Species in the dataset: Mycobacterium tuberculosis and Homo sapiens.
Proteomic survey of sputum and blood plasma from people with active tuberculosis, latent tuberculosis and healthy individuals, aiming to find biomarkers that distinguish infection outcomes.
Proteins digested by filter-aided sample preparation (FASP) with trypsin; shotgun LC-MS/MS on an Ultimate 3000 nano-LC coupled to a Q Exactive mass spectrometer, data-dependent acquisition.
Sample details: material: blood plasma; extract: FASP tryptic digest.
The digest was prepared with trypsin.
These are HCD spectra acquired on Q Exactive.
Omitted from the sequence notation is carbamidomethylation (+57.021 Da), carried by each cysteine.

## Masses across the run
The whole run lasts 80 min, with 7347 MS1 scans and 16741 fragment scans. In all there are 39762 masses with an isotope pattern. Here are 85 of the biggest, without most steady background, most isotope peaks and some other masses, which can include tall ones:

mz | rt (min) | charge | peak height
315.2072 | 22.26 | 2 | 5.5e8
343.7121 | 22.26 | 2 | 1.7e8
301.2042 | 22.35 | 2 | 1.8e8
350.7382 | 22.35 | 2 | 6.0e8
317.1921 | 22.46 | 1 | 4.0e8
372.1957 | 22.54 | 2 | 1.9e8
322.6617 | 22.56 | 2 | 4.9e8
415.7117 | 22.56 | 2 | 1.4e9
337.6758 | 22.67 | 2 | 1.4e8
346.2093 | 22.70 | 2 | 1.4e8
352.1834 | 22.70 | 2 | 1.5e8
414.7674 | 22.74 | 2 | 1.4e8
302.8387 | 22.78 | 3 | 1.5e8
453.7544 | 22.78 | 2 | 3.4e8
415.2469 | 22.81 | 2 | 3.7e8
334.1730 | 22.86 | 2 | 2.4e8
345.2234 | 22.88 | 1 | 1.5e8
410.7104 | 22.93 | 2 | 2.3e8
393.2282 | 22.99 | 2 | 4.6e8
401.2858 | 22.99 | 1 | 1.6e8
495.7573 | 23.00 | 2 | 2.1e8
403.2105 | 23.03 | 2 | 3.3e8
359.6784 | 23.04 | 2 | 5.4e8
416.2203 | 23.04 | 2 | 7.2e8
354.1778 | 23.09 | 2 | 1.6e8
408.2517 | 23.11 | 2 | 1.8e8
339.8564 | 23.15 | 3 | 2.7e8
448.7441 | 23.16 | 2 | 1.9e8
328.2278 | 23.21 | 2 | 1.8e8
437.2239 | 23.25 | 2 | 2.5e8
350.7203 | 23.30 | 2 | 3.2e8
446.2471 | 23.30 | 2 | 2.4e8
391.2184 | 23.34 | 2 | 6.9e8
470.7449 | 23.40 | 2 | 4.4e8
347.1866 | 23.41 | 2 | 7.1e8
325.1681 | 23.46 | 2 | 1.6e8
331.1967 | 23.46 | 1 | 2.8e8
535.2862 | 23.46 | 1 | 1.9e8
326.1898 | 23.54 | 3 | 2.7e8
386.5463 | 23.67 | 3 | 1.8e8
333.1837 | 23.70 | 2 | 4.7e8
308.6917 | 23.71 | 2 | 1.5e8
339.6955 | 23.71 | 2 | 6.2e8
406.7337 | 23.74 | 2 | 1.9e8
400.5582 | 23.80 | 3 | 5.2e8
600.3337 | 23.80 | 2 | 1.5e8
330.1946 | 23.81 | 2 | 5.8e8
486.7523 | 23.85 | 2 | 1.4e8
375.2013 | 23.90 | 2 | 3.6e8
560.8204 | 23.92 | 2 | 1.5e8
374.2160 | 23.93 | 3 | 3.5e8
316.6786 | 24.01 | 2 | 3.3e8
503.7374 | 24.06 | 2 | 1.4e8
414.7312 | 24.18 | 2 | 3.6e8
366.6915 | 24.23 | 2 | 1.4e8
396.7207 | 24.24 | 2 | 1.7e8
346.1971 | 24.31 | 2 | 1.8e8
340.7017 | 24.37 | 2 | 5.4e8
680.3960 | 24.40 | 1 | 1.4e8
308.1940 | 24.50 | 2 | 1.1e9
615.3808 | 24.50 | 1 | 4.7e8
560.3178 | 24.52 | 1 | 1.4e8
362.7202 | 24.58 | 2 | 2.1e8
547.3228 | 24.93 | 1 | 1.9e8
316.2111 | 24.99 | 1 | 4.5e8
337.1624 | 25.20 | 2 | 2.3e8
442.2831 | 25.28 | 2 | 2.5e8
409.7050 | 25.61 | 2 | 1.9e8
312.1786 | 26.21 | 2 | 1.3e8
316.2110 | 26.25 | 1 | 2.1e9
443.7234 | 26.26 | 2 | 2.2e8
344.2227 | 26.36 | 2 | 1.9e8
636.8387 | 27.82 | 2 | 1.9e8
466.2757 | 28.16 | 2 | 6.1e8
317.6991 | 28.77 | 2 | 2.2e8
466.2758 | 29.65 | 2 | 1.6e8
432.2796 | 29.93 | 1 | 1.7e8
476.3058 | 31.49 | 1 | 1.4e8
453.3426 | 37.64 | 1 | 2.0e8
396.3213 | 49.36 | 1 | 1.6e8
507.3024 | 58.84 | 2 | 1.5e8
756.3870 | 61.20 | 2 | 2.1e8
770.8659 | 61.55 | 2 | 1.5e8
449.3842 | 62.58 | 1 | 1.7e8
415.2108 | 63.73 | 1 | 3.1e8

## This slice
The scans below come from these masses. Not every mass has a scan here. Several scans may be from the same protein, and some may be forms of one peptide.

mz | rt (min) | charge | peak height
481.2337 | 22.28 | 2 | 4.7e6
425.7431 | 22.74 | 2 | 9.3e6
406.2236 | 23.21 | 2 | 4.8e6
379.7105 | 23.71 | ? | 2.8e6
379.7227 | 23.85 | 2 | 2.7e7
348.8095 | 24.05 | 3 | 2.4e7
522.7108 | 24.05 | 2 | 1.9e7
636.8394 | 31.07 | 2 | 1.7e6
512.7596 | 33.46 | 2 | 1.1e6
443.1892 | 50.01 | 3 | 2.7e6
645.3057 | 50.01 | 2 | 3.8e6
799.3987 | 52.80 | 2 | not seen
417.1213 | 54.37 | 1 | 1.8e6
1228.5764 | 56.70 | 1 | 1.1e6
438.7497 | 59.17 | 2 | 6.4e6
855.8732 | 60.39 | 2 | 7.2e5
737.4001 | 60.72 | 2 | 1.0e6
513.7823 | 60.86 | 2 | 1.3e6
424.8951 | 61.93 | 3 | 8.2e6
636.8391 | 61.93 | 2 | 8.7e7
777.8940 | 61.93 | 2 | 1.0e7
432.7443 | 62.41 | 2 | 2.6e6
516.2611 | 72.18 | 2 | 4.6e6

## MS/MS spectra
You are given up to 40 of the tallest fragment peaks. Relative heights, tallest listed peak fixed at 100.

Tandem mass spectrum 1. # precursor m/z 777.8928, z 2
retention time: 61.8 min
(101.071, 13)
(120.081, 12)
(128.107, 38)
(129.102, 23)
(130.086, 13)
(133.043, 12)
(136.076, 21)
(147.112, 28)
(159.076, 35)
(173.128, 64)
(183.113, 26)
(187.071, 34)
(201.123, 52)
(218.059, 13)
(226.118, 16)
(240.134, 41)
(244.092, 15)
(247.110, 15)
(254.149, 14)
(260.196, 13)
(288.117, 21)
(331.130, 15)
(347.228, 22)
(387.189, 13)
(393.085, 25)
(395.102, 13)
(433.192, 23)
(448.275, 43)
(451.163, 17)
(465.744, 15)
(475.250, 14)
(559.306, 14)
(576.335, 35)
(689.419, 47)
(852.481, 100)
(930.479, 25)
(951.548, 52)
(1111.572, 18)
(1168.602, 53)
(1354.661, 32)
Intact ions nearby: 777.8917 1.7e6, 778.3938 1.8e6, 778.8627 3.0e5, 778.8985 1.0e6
Possible sequences: {"VTGEGCVYLQTSLK": "very high, 99%"}
Protein: Alpha-2-macroglobulin (A2M, P01023)
Peak annotations: y1 147.11 | y2 260.20 | y3 347.23 | y4 448.28 | y5 576.34 | y6 689.42 | y7 852.48 | y8 951.55 | y9 1111.57 | y10 1168.60 | y12 1354.66 | b2 201.12 | b4 387.19 | y1-H2O 129.10 | y1-NH3 130.09 | y5-NH3 559.31 | b2-H2O 183.11 | b3-H2O 240.13 | a2 173.13 | int(TG) 159.08 | int(GE) 187.07 | int(GC) 218.06 | int(GEG) 244.09 | int(TGE) 288.12 | immonium Q 101.07 | immonium C(cam) 133.04 | immonium Y 136.08

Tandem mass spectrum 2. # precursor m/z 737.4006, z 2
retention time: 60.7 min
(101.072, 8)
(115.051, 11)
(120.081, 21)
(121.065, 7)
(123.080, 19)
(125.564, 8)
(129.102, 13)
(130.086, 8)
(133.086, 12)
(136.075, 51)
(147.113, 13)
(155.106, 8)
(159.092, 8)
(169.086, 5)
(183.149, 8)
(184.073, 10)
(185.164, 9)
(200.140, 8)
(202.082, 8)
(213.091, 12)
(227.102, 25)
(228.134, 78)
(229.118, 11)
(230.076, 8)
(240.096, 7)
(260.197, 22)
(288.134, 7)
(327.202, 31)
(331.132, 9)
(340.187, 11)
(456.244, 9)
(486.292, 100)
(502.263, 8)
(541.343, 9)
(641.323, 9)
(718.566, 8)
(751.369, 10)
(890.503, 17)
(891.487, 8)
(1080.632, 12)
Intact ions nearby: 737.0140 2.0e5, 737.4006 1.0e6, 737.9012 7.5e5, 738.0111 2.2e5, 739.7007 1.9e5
Possible sequences: {"(carb)-ALVEQGFTVPEIK": "high, 90%"}
Protein: Apolipoprotein B-100 (APOB, P04114)
Peak annotations: y1 147.11 | y2 260.20 | y4 486.29 | y8 890.50 | b1 115.05 | b2 228.13 | b3 327.20 | b4 456.24 | b6 641.32 | y1-H2O 129.10 | y1-NH3 130.09 | a2 200.14 | int(PE) 227.10 | int(VE) 229.12 | int(PEI) 340.19 | immonium Q 101.07 | immonium F 120.08

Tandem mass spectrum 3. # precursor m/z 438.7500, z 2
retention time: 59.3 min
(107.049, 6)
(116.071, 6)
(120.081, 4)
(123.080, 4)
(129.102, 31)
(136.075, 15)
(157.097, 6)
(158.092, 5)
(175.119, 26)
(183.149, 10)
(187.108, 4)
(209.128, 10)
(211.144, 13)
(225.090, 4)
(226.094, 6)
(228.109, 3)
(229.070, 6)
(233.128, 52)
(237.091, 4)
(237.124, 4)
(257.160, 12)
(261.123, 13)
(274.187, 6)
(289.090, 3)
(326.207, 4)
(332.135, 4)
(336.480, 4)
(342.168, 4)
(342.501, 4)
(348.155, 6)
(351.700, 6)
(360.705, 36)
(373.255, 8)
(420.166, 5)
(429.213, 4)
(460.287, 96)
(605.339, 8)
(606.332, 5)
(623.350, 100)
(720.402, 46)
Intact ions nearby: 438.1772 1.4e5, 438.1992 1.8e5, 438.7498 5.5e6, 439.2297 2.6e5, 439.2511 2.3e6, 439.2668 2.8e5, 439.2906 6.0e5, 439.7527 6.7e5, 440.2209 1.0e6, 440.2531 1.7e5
Possible sequences: {"(carb)-LPYSVVR": "low, 45%", "(carb)-IPYSVVR": "low, 45%"}
The sequence fits with Ile and with Leu.
Protein: Complement C3 (C3, P01024) (or a close relative)
Peak annotations (top candidate): y1 175.12 | y2 274.19 | y3 373.26 | y4 460.29 | y5 623.35 | y6 720.40 | y6++ 360.71 | b1 157.10 | y1-NH3 158.09 | y2-NH3 257.16 | y5-H2O 605.34 | y6-H2O++ 351.70 | a1 129.10 | int(SV) 187.11 | int(PY-CO) 233.13 | int(PY) 261.12 | int(PYS) 348.16 | immonium Y 136.08

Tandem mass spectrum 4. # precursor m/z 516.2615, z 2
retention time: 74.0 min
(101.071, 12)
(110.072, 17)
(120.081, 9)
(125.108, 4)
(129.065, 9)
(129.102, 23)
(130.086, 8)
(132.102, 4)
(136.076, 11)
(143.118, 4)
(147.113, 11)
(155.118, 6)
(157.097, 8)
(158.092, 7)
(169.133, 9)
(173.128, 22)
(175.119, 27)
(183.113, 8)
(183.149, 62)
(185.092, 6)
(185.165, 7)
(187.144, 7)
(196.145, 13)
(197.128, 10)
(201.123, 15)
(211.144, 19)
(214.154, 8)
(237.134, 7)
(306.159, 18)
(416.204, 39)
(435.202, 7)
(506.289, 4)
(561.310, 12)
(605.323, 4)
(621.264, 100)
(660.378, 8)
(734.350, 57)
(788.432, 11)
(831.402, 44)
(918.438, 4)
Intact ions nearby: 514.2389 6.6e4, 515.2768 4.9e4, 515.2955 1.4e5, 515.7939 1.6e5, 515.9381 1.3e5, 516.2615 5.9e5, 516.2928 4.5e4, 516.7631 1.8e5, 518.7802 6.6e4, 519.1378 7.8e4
Possible sequences: {"LSPLGEEMR": "very high, 99%"}
Protein: Apolipoprotein A-I (APOA1, P02647)
Peak annotations: y1 175.12 | y2 306.16 | y3 435.20 | y5 621.26 | y6 734.35 | y7 831.40 | y7++ 416.20 | y8 918.44 | b2 201.12 | y1-NH3 158.09 | b2-H2O 183.11 | a2 173.13 | int(SP-CO) 157.10 | int(PL-CO) 183.15 | int(SP) 185.09 | int(PL) 211.14

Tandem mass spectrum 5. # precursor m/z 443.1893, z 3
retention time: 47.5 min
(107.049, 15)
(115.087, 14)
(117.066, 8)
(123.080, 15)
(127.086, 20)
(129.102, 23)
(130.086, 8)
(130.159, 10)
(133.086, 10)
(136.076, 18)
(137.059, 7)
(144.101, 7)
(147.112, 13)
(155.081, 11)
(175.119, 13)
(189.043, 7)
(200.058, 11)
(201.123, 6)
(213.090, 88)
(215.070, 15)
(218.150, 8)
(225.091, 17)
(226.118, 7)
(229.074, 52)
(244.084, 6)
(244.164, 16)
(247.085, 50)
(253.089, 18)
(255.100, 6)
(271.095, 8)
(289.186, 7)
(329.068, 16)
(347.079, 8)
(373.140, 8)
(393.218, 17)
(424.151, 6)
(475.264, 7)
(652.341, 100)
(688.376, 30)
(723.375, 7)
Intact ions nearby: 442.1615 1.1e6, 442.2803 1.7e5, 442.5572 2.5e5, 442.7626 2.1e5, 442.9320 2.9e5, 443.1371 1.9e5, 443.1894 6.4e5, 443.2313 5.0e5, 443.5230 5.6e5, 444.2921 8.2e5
Possible sequences: {"SGSDEVQVGQQR with a calcium ion in place of two protons (+37.947 Da); the site is not settled": "very low, 25%"}
Protein: Complement C3 (C3, P01024), if the peptide is right
Peak annotations: y1 175.12 | a2 117.07

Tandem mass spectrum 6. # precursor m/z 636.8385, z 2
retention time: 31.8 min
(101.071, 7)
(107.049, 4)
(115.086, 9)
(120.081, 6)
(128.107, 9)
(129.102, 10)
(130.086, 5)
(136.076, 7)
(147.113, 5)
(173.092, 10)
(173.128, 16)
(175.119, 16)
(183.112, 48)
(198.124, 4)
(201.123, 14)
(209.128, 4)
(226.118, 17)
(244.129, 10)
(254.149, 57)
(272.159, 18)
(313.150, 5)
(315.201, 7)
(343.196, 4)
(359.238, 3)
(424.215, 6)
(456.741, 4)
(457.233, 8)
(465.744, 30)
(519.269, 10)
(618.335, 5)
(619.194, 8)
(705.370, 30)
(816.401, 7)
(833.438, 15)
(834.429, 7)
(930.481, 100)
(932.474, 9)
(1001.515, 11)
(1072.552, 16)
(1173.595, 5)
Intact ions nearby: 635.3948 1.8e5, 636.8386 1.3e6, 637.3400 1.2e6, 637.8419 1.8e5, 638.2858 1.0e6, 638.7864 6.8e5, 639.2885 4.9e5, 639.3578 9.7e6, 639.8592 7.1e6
Possible sequences: {"VTAAPQSVCALR": "very high, 99%"}
Protein: Alpha-2-macroglobulin (A2M, P01023)
Peak annotations: y1 175.12 | y3 359.24 | y4 519.27 | y5 618.34 | y6 705.37 | y8 930.48 | y8++ 465.74 | y9 1001.52 | y10 1072.55 | y11 1173.60 | b2 201.12 | b3 272.16 | b4 343.20 | y7-NH3 816.40 | y8-H2O++ 456.74 | y8-NH3++ 457.23 | b2-H2O 183.11 | b3-H2O 254.15 | a2 173.13 | a4 315.20 | int(TA) 173.09 | int(PQ-CO) 198.12 | int(PQ) 226.12 | int(TAA) 244.13 | int(PQS) 313.15 | immonium Q 101.07

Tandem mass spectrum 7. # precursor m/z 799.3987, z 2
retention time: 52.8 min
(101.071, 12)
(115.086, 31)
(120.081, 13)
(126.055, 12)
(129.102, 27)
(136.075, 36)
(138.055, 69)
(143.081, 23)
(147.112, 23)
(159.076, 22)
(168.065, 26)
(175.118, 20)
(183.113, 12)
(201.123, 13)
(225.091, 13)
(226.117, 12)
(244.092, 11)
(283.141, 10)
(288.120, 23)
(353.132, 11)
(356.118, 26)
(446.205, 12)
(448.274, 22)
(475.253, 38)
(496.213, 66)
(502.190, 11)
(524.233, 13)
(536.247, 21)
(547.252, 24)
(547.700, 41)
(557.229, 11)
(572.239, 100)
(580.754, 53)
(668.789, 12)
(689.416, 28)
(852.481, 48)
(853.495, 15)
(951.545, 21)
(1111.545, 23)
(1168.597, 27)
Against scan 1, this peptide measures about 43.01 Da heavier. The peaks in common include scan 1's y1, y4, y6, y7, y8 and y10.
Possible sequences: {"(carb)-VTGEGCVYLQTSLK": "moderate, 70%"}
Protein: Alpha-2-macroglobulin (A2M, P01023), if the peptide is right
Peak annotations: y1 147.11 | y4 448.27 | y6 689.42 | y7 852.48 | y8 951.55 | y10 1168.60 | b1 143.08 | y1-H2O 129.10 | b2-H2O 226.12 | b3-H2O 283.14 | a1 115.09 | int(GEG) 244.09 | int(TGE) 288.12 | int(CVYL) 536.25 | immonium Q 101.07 | immonium Y 136.08

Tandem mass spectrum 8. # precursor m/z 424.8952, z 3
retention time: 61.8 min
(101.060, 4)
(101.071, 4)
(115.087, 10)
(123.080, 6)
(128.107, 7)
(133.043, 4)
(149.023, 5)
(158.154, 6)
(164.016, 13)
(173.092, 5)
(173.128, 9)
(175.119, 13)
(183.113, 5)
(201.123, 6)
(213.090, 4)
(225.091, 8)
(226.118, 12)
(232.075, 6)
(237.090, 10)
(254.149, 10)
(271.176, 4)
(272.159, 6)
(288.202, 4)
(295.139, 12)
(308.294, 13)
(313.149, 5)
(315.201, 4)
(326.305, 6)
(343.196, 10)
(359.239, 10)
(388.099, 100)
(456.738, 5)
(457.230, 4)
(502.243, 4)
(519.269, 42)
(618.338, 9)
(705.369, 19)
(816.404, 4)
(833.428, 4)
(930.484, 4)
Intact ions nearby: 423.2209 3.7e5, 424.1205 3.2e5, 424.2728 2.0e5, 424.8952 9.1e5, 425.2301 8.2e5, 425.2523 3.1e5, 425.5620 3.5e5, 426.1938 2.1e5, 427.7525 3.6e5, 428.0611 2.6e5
Same neutral mass as scan 6, at another charge, but 30 min later. The peaks in common include scan 6's b3, b4, y1, y3, y4, y5, y6 and y8.
Possible sequences: {"VTAAPQSVCALR": "very high, 99%"}
Protein: Alpha-2-macroglobulin (A2M, P01023)
Peak annotations: y1 175.12 | y2 288.20 | y3 359.24 | y4 519.27 | y5 618.34 | y6 705.37 | y7 833.43 | y8 930.48 | b2 201.12 | b3 272.16 | b4 343.20 | y2-NH3 271.18 | y4-NH3 502.24 | y7-NH3 816.40 | y8-H2O++ 456.74 | y8-NH3++ 457.23 | b2-H2O 183.11 | b3-H2O 254.15 | a2 173.13 | a4 315.20 | int(TA) 173.09 | int(PQ) 226.12 | int(CA) 232.08 | int(PQS-H2O) 295.14 | int(PQS) 313.15 | immonium Q 101.07 | immonium C(cam) 133.04

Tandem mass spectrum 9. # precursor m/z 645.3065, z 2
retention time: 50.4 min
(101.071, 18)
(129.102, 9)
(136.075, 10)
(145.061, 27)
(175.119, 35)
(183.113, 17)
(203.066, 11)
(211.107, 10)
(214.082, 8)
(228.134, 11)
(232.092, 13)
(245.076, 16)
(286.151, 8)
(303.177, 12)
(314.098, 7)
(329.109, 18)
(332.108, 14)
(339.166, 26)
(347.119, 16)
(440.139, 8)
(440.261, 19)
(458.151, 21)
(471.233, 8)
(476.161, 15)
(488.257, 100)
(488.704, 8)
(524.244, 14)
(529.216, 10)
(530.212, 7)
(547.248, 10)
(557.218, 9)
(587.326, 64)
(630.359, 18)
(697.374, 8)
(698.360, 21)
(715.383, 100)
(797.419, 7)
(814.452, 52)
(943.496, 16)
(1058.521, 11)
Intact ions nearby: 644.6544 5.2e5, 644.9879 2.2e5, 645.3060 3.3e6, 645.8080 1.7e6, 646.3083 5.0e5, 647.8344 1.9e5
Possible sequences: {"SGSDEVQVGQQR": "very high, 99%"}
Protein: Complement C3 (C3, P01024)
Peak annotations: y1 175.12 | y2 303.18 | y4 488.26 | y5 587.33 | y6 715.38 | y7 814.45 | y8 943.50 | y9 1058.52 | b2 145.06 | b3 232.09 | b4 347.12 | b5 476.16 | y2-NH3 286.15 | y4-NH3 471.23 | y6-NH3 698.36 | y7-NH3 797.42 | b3-H2O 214.08 | b4-H2O 329.11 | b5-H2O 458.15 | b6-H2O 557.22 | int(SD) 203.07 | int(VQ) 228.13 | int(DE) 245.08 | int(SDE-H2O) 314.10 | int(SDE) 332.11 | immonium Q 101.07

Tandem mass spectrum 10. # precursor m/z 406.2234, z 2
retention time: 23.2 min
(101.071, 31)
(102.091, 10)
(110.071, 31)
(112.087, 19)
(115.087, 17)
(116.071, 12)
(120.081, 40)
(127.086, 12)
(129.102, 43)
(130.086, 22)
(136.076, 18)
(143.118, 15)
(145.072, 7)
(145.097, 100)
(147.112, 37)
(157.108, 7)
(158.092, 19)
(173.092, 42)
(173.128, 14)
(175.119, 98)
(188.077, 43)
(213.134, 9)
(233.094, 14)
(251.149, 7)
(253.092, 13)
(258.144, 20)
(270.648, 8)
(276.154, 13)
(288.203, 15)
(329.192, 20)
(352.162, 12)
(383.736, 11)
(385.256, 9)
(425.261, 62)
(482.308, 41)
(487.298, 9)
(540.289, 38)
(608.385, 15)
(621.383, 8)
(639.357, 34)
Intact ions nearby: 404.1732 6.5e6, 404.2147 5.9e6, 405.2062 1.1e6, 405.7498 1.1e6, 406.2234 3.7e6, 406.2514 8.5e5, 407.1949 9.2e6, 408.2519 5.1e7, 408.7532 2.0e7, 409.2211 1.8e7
Possible sequences: {"TAVDHIR": "very high, 99%"}
Protein: Complement C2 (C2, P06681)
Peak annotations: y1 175.12 | y2 288.20 | y3 425.26 | y4 540.29 | y4++ 270.65 | y5 639.36 | b2 173.09 | y1-H2O 157.11 | y1-NH3 158.09 | a2 145.10 | int(HI) 251.15 | int(DH) 253.09 | int(VDH) 352.16 | immonium H 110.07 | immonium R-NH3 112.09

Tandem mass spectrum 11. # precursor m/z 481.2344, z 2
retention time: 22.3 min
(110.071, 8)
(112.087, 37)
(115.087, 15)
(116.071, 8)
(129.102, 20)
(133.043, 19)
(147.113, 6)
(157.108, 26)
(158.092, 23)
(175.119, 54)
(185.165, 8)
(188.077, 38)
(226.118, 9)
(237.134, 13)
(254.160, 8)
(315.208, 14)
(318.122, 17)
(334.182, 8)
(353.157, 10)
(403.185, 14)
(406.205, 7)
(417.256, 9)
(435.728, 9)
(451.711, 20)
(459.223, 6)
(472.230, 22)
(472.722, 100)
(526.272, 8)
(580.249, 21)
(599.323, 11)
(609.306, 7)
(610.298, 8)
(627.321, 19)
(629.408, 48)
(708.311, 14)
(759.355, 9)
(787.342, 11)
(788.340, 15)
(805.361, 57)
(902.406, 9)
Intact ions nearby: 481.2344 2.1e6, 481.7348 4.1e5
Possible sequences: {"RPQGSTCR": "very high, 99%"}
Protein: Complement C2 (C2, P06681)
Peak annotations: y1 175.12 | y5 580.25 | y6 708.31 | y7 805.36 | y7++ 403.19 | b2 254.16 | b5 526.27 | b6 627.32 | b7 787.34 | y1-H2O 157.11 | y1-NH3 158.09 | y2-NH3 318.12 | y7-NH3 788.34 | b2-NH3 237.13 | b6-H2O 609.31 | b6-NH3 610.30 | a6 599.32 | a7 759.36 | prec-H2O++ 472.23 | prec-NH3++ 472.72 | int(PQ) 226.12 | immonium R-NH3 112.09 | immonium C(cam) 133.04

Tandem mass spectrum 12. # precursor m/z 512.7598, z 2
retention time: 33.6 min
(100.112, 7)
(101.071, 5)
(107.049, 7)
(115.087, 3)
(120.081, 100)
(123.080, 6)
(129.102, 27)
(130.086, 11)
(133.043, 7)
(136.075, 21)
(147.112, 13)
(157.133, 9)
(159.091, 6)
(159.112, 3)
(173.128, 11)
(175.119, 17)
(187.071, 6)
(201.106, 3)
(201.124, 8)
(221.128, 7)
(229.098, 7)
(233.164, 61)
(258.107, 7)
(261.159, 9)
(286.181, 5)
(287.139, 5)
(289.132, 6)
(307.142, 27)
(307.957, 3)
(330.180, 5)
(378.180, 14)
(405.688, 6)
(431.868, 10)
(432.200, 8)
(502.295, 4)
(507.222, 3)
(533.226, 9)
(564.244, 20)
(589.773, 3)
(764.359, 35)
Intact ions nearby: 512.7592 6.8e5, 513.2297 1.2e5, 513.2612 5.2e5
Possible sequences: {"FISLGEACK": "very high, 99%"}
Protein: Complement C3 (C3, P01024)
Peak annotations: y1 147.11 | y2 307.14 | y3 378.18 | y4 507.22 | y5 564.24 | y7 764.36 | b2 261.16 | y1-H2O 129.10 | y1-NH3 130.09 | y2-H2O 289.13 | b3-H2O 330.18 | a2 233.16 | int(IS-CO) 173.13 | int(GE) 187.07 | int(IS) 201.12 | int(GEA) 258.11 | immonium F 120.08 | immonium C(cam) 133.04

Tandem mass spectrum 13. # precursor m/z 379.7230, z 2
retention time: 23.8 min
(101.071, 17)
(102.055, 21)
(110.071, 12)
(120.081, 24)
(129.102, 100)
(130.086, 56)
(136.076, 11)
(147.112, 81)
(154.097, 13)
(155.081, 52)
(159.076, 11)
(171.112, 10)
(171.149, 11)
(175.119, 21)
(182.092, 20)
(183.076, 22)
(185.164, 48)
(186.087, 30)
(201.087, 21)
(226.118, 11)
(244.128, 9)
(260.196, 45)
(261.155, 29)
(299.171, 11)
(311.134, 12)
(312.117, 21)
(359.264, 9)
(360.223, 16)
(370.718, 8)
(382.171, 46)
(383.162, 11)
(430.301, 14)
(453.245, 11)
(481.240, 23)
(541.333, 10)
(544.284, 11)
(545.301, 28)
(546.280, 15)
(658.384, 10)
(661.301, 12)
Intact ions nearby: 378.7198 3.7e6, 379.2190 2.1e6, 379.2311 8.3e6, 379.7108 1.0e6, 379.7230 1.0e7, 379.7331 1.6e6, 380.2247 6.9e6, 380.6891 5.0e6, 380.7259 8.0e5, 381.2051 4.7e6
Possible sequences: {"QAEAVLK": "very high, 99%"}
Protein: Apolipoprotein B-100 (APOB, P04114)
Peak annotations: y1 147.11 | y2 260.20 | y3 359.26 | y4 430.30 | y1-H2O 129.10 | y1-NH3 130.09 | y5-H2O 541.33 | b2-H2O 182.09 | b2-NH3 183.08 | b3-H2O 311.13 | b3-NH3 312.12 | b4-H2O 382.17 | b4-NH3 383.16 | b5-H2O 481.24 | a1 101.07 | prec-H2O++ 370.72 | int(AV) 171.11 | int(AE) 201.09 | immonium E 102.06

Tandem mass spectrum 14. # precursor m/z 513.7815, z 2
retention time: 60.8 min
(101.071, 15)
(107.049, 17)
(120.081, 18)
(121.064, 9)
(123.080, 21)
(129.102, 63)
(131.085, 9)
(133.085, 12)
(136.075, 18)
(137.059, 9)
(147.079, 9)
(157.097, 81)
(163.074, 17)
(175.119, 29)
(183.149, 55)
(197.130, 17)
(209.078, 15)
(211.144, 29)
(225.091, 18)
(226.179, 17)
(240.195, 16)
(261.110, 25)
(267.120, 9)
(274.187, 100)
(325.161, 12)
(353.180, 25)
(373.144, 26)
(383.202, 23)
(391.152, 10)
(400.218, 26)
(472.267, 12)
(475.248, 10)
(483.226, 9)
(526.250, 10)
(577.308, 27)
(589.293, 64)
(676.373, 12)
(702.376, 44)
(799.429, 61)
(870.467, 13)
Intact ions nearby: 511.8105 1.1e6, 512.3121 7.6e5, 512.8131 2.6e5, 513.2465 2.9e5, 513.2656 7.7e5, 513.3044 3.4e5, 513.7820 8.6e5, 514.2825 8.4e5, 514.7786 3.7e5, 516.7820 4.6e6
Possible sequences: {"(carb)-LAPLAEDVR": "high, 90%"}
Protein: Apolipoprotein A-IV (APOA4, P06727)
Peak annotations: y1 175.12 | y2 274.19 | y5 589.29 | y6 702.38 | y7 799.43 | y7++ 400.22 | y8 870.47 | b1 157.10 | a1 129.10 | int(PL-CO) 183.15 | int(PL) 211.14 | int(PLAED) 526.25

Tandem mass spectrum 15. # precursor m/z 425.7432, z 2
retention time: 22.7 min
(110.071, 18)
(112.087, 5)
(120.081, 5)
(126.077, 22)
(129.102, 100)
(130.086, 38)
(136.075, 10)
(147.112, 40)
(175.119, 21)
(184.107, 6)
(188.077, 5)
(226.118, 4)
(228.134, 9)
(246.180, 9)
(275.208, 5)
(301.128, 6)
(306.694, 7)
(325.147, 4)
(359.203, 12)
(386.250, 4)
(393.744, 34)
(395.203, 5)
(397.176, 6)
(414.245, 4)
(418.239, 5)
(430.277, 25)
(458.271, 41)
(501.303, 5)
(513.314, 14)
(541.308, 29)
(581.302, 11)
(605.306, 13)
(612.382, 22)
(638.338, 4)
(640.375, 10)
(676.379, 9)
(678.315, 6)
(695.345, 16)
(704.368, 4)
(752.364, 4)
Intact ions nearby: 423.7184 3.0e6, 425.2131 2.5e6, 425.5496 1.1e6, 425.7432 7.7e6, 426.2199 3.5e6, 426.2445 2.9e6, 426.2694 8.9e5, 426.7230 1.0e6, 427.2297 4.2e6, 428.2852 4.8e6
Possible sequences: {"RTTVM(ox)VK": "very high, 99%"}
Protein: Alpha-2-macroglobulin (A2M, P01023)
Peak annotations: y1 147.11 | y2 246.18 | b3 359.20 | b4 458.27 | b5 605.31 | b6 704.37 | y1-H2O 129.10 | y1-NH3 130.09 | b5-CH4SO 541.31 | b6-CH4SO 640.38 | a4 430.28 | a6 676.38 | prec-CH4SO++ 393.74 | immonium R-NH3 112.09

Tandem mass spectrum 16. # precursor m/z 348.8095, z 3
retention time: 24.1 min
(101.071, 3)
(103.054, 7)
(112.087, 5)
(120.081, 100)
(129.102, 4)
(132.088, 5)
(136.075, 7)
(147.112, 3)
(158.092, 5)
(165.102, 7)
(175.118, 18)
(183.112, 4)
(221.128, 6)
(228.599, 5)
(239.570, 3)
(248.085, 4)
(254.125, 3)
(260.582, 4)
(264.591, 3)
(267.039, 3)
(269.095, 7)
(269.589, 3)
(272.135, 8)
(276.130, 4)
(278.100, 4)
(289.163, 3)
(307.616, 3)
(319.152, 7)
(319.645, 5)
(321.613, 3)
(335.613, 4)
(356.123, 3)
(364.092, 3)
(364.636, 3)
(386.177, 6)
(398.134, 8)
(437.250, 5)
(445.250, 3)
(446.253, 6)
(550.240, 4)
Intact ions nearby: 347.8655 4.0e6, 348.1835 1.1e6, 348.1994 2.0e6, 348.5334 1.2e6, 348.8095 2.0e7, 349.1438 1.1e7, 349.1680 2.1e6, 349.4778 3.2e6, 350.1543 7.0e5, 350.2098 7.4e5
Possible sequences: {"FQVDNNNR with a calcium ion in place of two protons (+37.947 Da) (unlocalised)": "high, 90%"}
Protein: Alpha-2-macroglobulin (A2M, P01023)
Peak annotations: y1 175.12 | y2 289.16 | y5++ 335.61 | b2 276.13 | y1-NH3 158.09 | y2-NH3 272.14 | y3-NH3 386.18 | immonium Q 101.07 | immonium R-NH3 112.09 | immonium F 120.08

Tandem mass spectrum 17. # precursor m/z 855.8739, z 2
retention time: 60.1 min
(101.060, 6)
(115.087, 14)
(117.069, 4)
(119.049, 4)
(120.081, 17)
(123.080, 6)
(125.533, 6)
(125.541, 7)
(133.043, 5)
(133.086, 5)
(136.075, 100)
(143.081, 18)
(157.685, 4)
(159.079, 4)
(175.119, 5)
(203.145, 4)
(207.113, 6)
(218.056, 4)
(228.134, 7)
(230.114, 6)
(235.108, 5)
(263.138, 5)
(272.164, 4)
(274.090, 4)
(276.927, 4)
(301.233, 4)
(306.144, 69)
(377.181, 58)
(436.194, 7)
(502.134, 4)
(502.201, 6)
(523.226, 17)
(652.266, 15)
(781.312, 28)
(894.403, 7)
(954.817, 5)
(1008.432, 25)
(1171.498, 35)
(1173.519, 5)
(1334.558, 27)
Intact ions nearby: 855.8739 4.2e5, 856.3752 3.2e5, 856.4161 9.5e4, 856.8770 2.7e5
Possible sequences: {"(carb)-VYAYYNLEESCTR": "high, 90%"}
Protein: Complement C3 (C3, P01024)
Peak annotations: y1 175.12 | y3 436.19 | y4 523.23 | y5 652.27 | y6 781.31 | y7 894.40 | y8 1008.43 | y9 1171.50 | y10 1334.56 | b1 143.08 | b2 306.14 | b3 377.18 | a1 115.09 | int(YA-CO) 207.11 | int(NL) 228.13 | int(YA) 235.11 | immonium C(cam) 133.04 | immonium Y 136.08

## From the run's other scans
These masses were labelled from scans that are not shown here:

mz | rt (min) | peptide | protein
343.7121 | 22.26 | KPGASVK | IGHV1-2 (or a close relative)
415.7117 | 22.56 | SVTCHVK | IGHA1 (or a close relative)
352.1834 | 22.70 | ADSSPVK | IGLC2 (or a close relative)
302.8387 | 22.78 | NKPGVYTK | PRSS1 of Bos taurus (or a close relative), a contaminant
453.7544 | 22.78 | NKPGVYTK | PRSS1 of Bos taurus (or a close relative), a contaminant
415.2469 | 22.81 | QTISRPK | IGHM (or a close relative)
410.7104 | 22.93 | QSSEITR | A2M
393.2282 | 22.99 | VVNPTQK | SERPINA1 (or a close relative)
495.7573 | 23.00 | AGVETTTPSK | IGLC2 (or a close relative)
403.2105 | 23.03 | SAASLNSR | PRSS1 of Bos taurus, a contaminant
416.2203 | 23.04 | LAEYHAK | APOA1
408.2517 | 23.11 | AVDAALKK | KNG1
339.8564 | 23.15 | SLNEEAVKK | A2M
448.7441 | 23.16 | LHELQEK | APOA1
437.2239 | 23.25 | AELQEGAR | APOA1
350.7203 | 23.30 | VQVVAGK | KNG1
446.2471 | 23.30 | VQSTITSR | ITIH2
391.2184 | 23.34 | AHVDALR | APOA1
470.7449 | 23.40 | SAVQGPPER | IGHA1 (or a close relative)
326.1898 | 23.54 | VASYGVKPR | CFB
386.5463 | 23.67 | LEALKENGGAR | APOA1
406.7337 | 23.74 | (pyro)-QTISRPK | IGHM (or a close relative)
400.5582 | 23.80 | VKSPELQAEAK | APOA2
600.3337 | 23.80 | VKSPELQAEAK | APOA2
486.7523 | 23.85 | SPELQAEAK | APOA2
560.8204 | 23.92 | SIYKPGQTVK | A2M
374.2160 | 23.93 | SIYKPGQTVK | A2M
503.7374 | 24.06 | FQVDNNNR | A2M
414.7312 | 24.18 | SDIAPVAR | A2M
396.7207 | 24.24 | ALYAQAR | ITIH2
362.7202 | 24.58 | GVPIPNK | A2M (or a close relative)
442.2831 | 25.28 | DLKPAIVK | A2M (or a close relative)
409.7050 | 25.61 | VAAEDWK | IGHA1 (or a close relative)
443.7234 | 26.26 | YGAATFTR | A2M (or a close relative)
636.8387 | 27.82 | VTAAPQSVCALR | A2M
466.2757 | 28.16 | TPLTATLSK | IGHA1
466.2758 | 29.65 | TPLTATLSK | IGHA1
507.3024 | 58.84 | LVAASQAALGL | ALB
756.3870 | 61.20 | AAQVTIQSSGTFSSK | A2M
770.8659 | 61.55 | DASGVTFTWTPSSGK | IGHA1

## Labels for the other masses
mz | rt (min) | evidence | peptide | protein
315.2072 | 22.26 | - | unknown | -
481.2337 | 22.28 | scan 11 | RPQGSTCR | C2
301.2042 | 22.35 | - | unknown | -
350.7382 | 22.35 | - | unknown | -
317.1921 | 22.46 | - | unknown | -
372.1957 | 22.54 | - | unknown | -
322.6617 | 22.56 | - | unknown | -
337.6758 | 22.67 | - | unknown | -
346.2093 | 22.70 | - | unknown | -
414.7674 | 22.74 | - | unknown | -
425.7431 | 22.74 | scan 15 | RTTVM(ox)VK | A2M
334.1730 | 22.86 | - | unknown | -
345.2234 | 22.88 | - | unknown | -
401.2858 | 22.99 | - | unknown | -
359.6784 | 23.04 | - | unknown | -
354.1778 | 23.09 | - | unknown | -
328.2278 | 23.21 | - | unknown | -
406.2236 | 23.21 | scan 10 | TAVDHIR | C2
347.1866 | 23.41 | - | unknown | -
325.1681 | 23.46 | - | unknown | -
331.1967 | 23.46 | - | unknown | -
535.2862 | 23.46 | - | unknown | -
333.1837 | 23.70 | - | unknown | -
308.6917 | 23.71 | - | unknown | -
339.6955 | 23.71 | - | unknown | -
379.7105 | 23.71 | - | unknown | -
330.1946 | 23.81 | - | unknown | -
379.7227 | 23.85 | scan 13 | QAEAVLK | APOB
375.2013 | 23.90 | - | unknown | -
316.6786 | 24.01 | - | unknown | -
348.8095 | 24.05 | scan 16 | FQVDNNNR with a calcium ion in place of two protons (+37.947 Da); the site is not settled | A2M
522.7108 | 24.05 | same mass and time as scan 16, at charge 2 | FQVDNNNR and a calcium ion in place of two protons (+37.947 Da), position not fixed by the fragments | A2M
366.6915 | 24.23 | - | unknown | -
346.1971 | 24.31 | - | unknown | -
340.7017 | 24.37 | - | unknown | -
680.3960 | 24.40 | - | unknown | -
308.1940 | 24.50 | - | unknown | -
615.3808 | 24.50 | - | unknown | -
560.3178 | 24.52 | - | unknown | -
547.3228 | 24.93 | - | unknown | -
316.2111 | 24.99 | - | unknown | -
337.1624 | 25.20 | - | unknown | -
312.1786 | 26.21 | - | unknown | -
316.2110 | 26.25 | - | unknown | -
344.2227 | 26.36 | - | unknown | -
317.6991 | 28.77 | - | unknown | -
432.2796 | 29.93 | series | probably an ethoxylated polymer, in a series with steps of C2H4O | -
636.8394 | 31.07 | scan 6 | VTAAPQSVCALR | A2M
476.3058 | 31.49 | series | probably an ethoxylated polymer, in a series with steps of C2H4O | -
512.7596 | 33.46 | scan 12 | FISLGEACK | C3
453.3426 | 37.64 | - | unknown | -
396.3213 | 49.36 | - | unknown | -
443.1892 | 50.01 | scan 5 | SGSDEVQVGQQR plus a calcium ion in place of two protons (+37.947 Da), site not determined (only a guess) | C3, if the peptide is right
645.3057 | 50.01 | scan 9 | SGSDEVQVGQQR | C3
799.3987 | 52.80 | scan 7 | (carb)-VTGEGCVYLQTSLK (uncertain) | A2M, if the peptide is right
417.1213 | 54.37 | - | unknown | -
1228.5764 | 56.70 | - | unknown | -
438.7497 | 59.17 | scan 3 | (carb)-LPYSVVR (I or L uncertain) | C3 (or a close relative)
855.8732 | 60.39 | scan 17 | (carb)-VYAYYNLEESCTR | C3
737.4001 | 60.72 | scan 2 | (carb)-ALVEQGFTVPEIK | APOB
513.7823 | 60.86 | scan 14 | (carb)-LAPLAEDVR | APOA4
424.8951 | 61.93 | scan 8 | VTAAPQSVCALR | A2M
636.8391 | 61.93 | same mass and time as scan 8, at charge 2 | VTAAPQSVCALR | A2M
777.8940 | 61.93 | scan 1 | VTGEGCVYLQTSLK | A2M
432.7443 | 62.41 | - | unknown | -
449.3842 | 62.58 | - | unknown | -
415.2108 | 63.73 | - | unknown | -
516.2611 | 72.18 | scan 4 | LSPLGEEMR | APOA1

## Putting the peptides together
- Scans 1, 6, 8, 15 and 16: 4 peptides of Alpha-2-macroglobulin (A2M, P01023). These scans cover residues 117-123, 587-598, 1290-1297 and 1316-1329 of its 1474 residues. Scan 7 may belong here too.
- Scans 2 and 13: 2 peptides of Apolipoprotein B-100 (APOB, P04114). These scans cover residues 321-327 and 2579-2591 of its 4563 residues.
- Scans 3, 9, 12 and 17: 4 peptides of Complement C3 (C3, P01024). These scans cover residues 713-721, 835-841, 1479-1491 and 1571-1582 of its 1663 residues. 1 of the peptides could also come from a close relative. Scan 5 may belong here too.
- Scans 10 and 11: 2 peptides of Complement C2 (C2, P06681). These scans cover residues 387-393 and 594-601 of its 752 residues.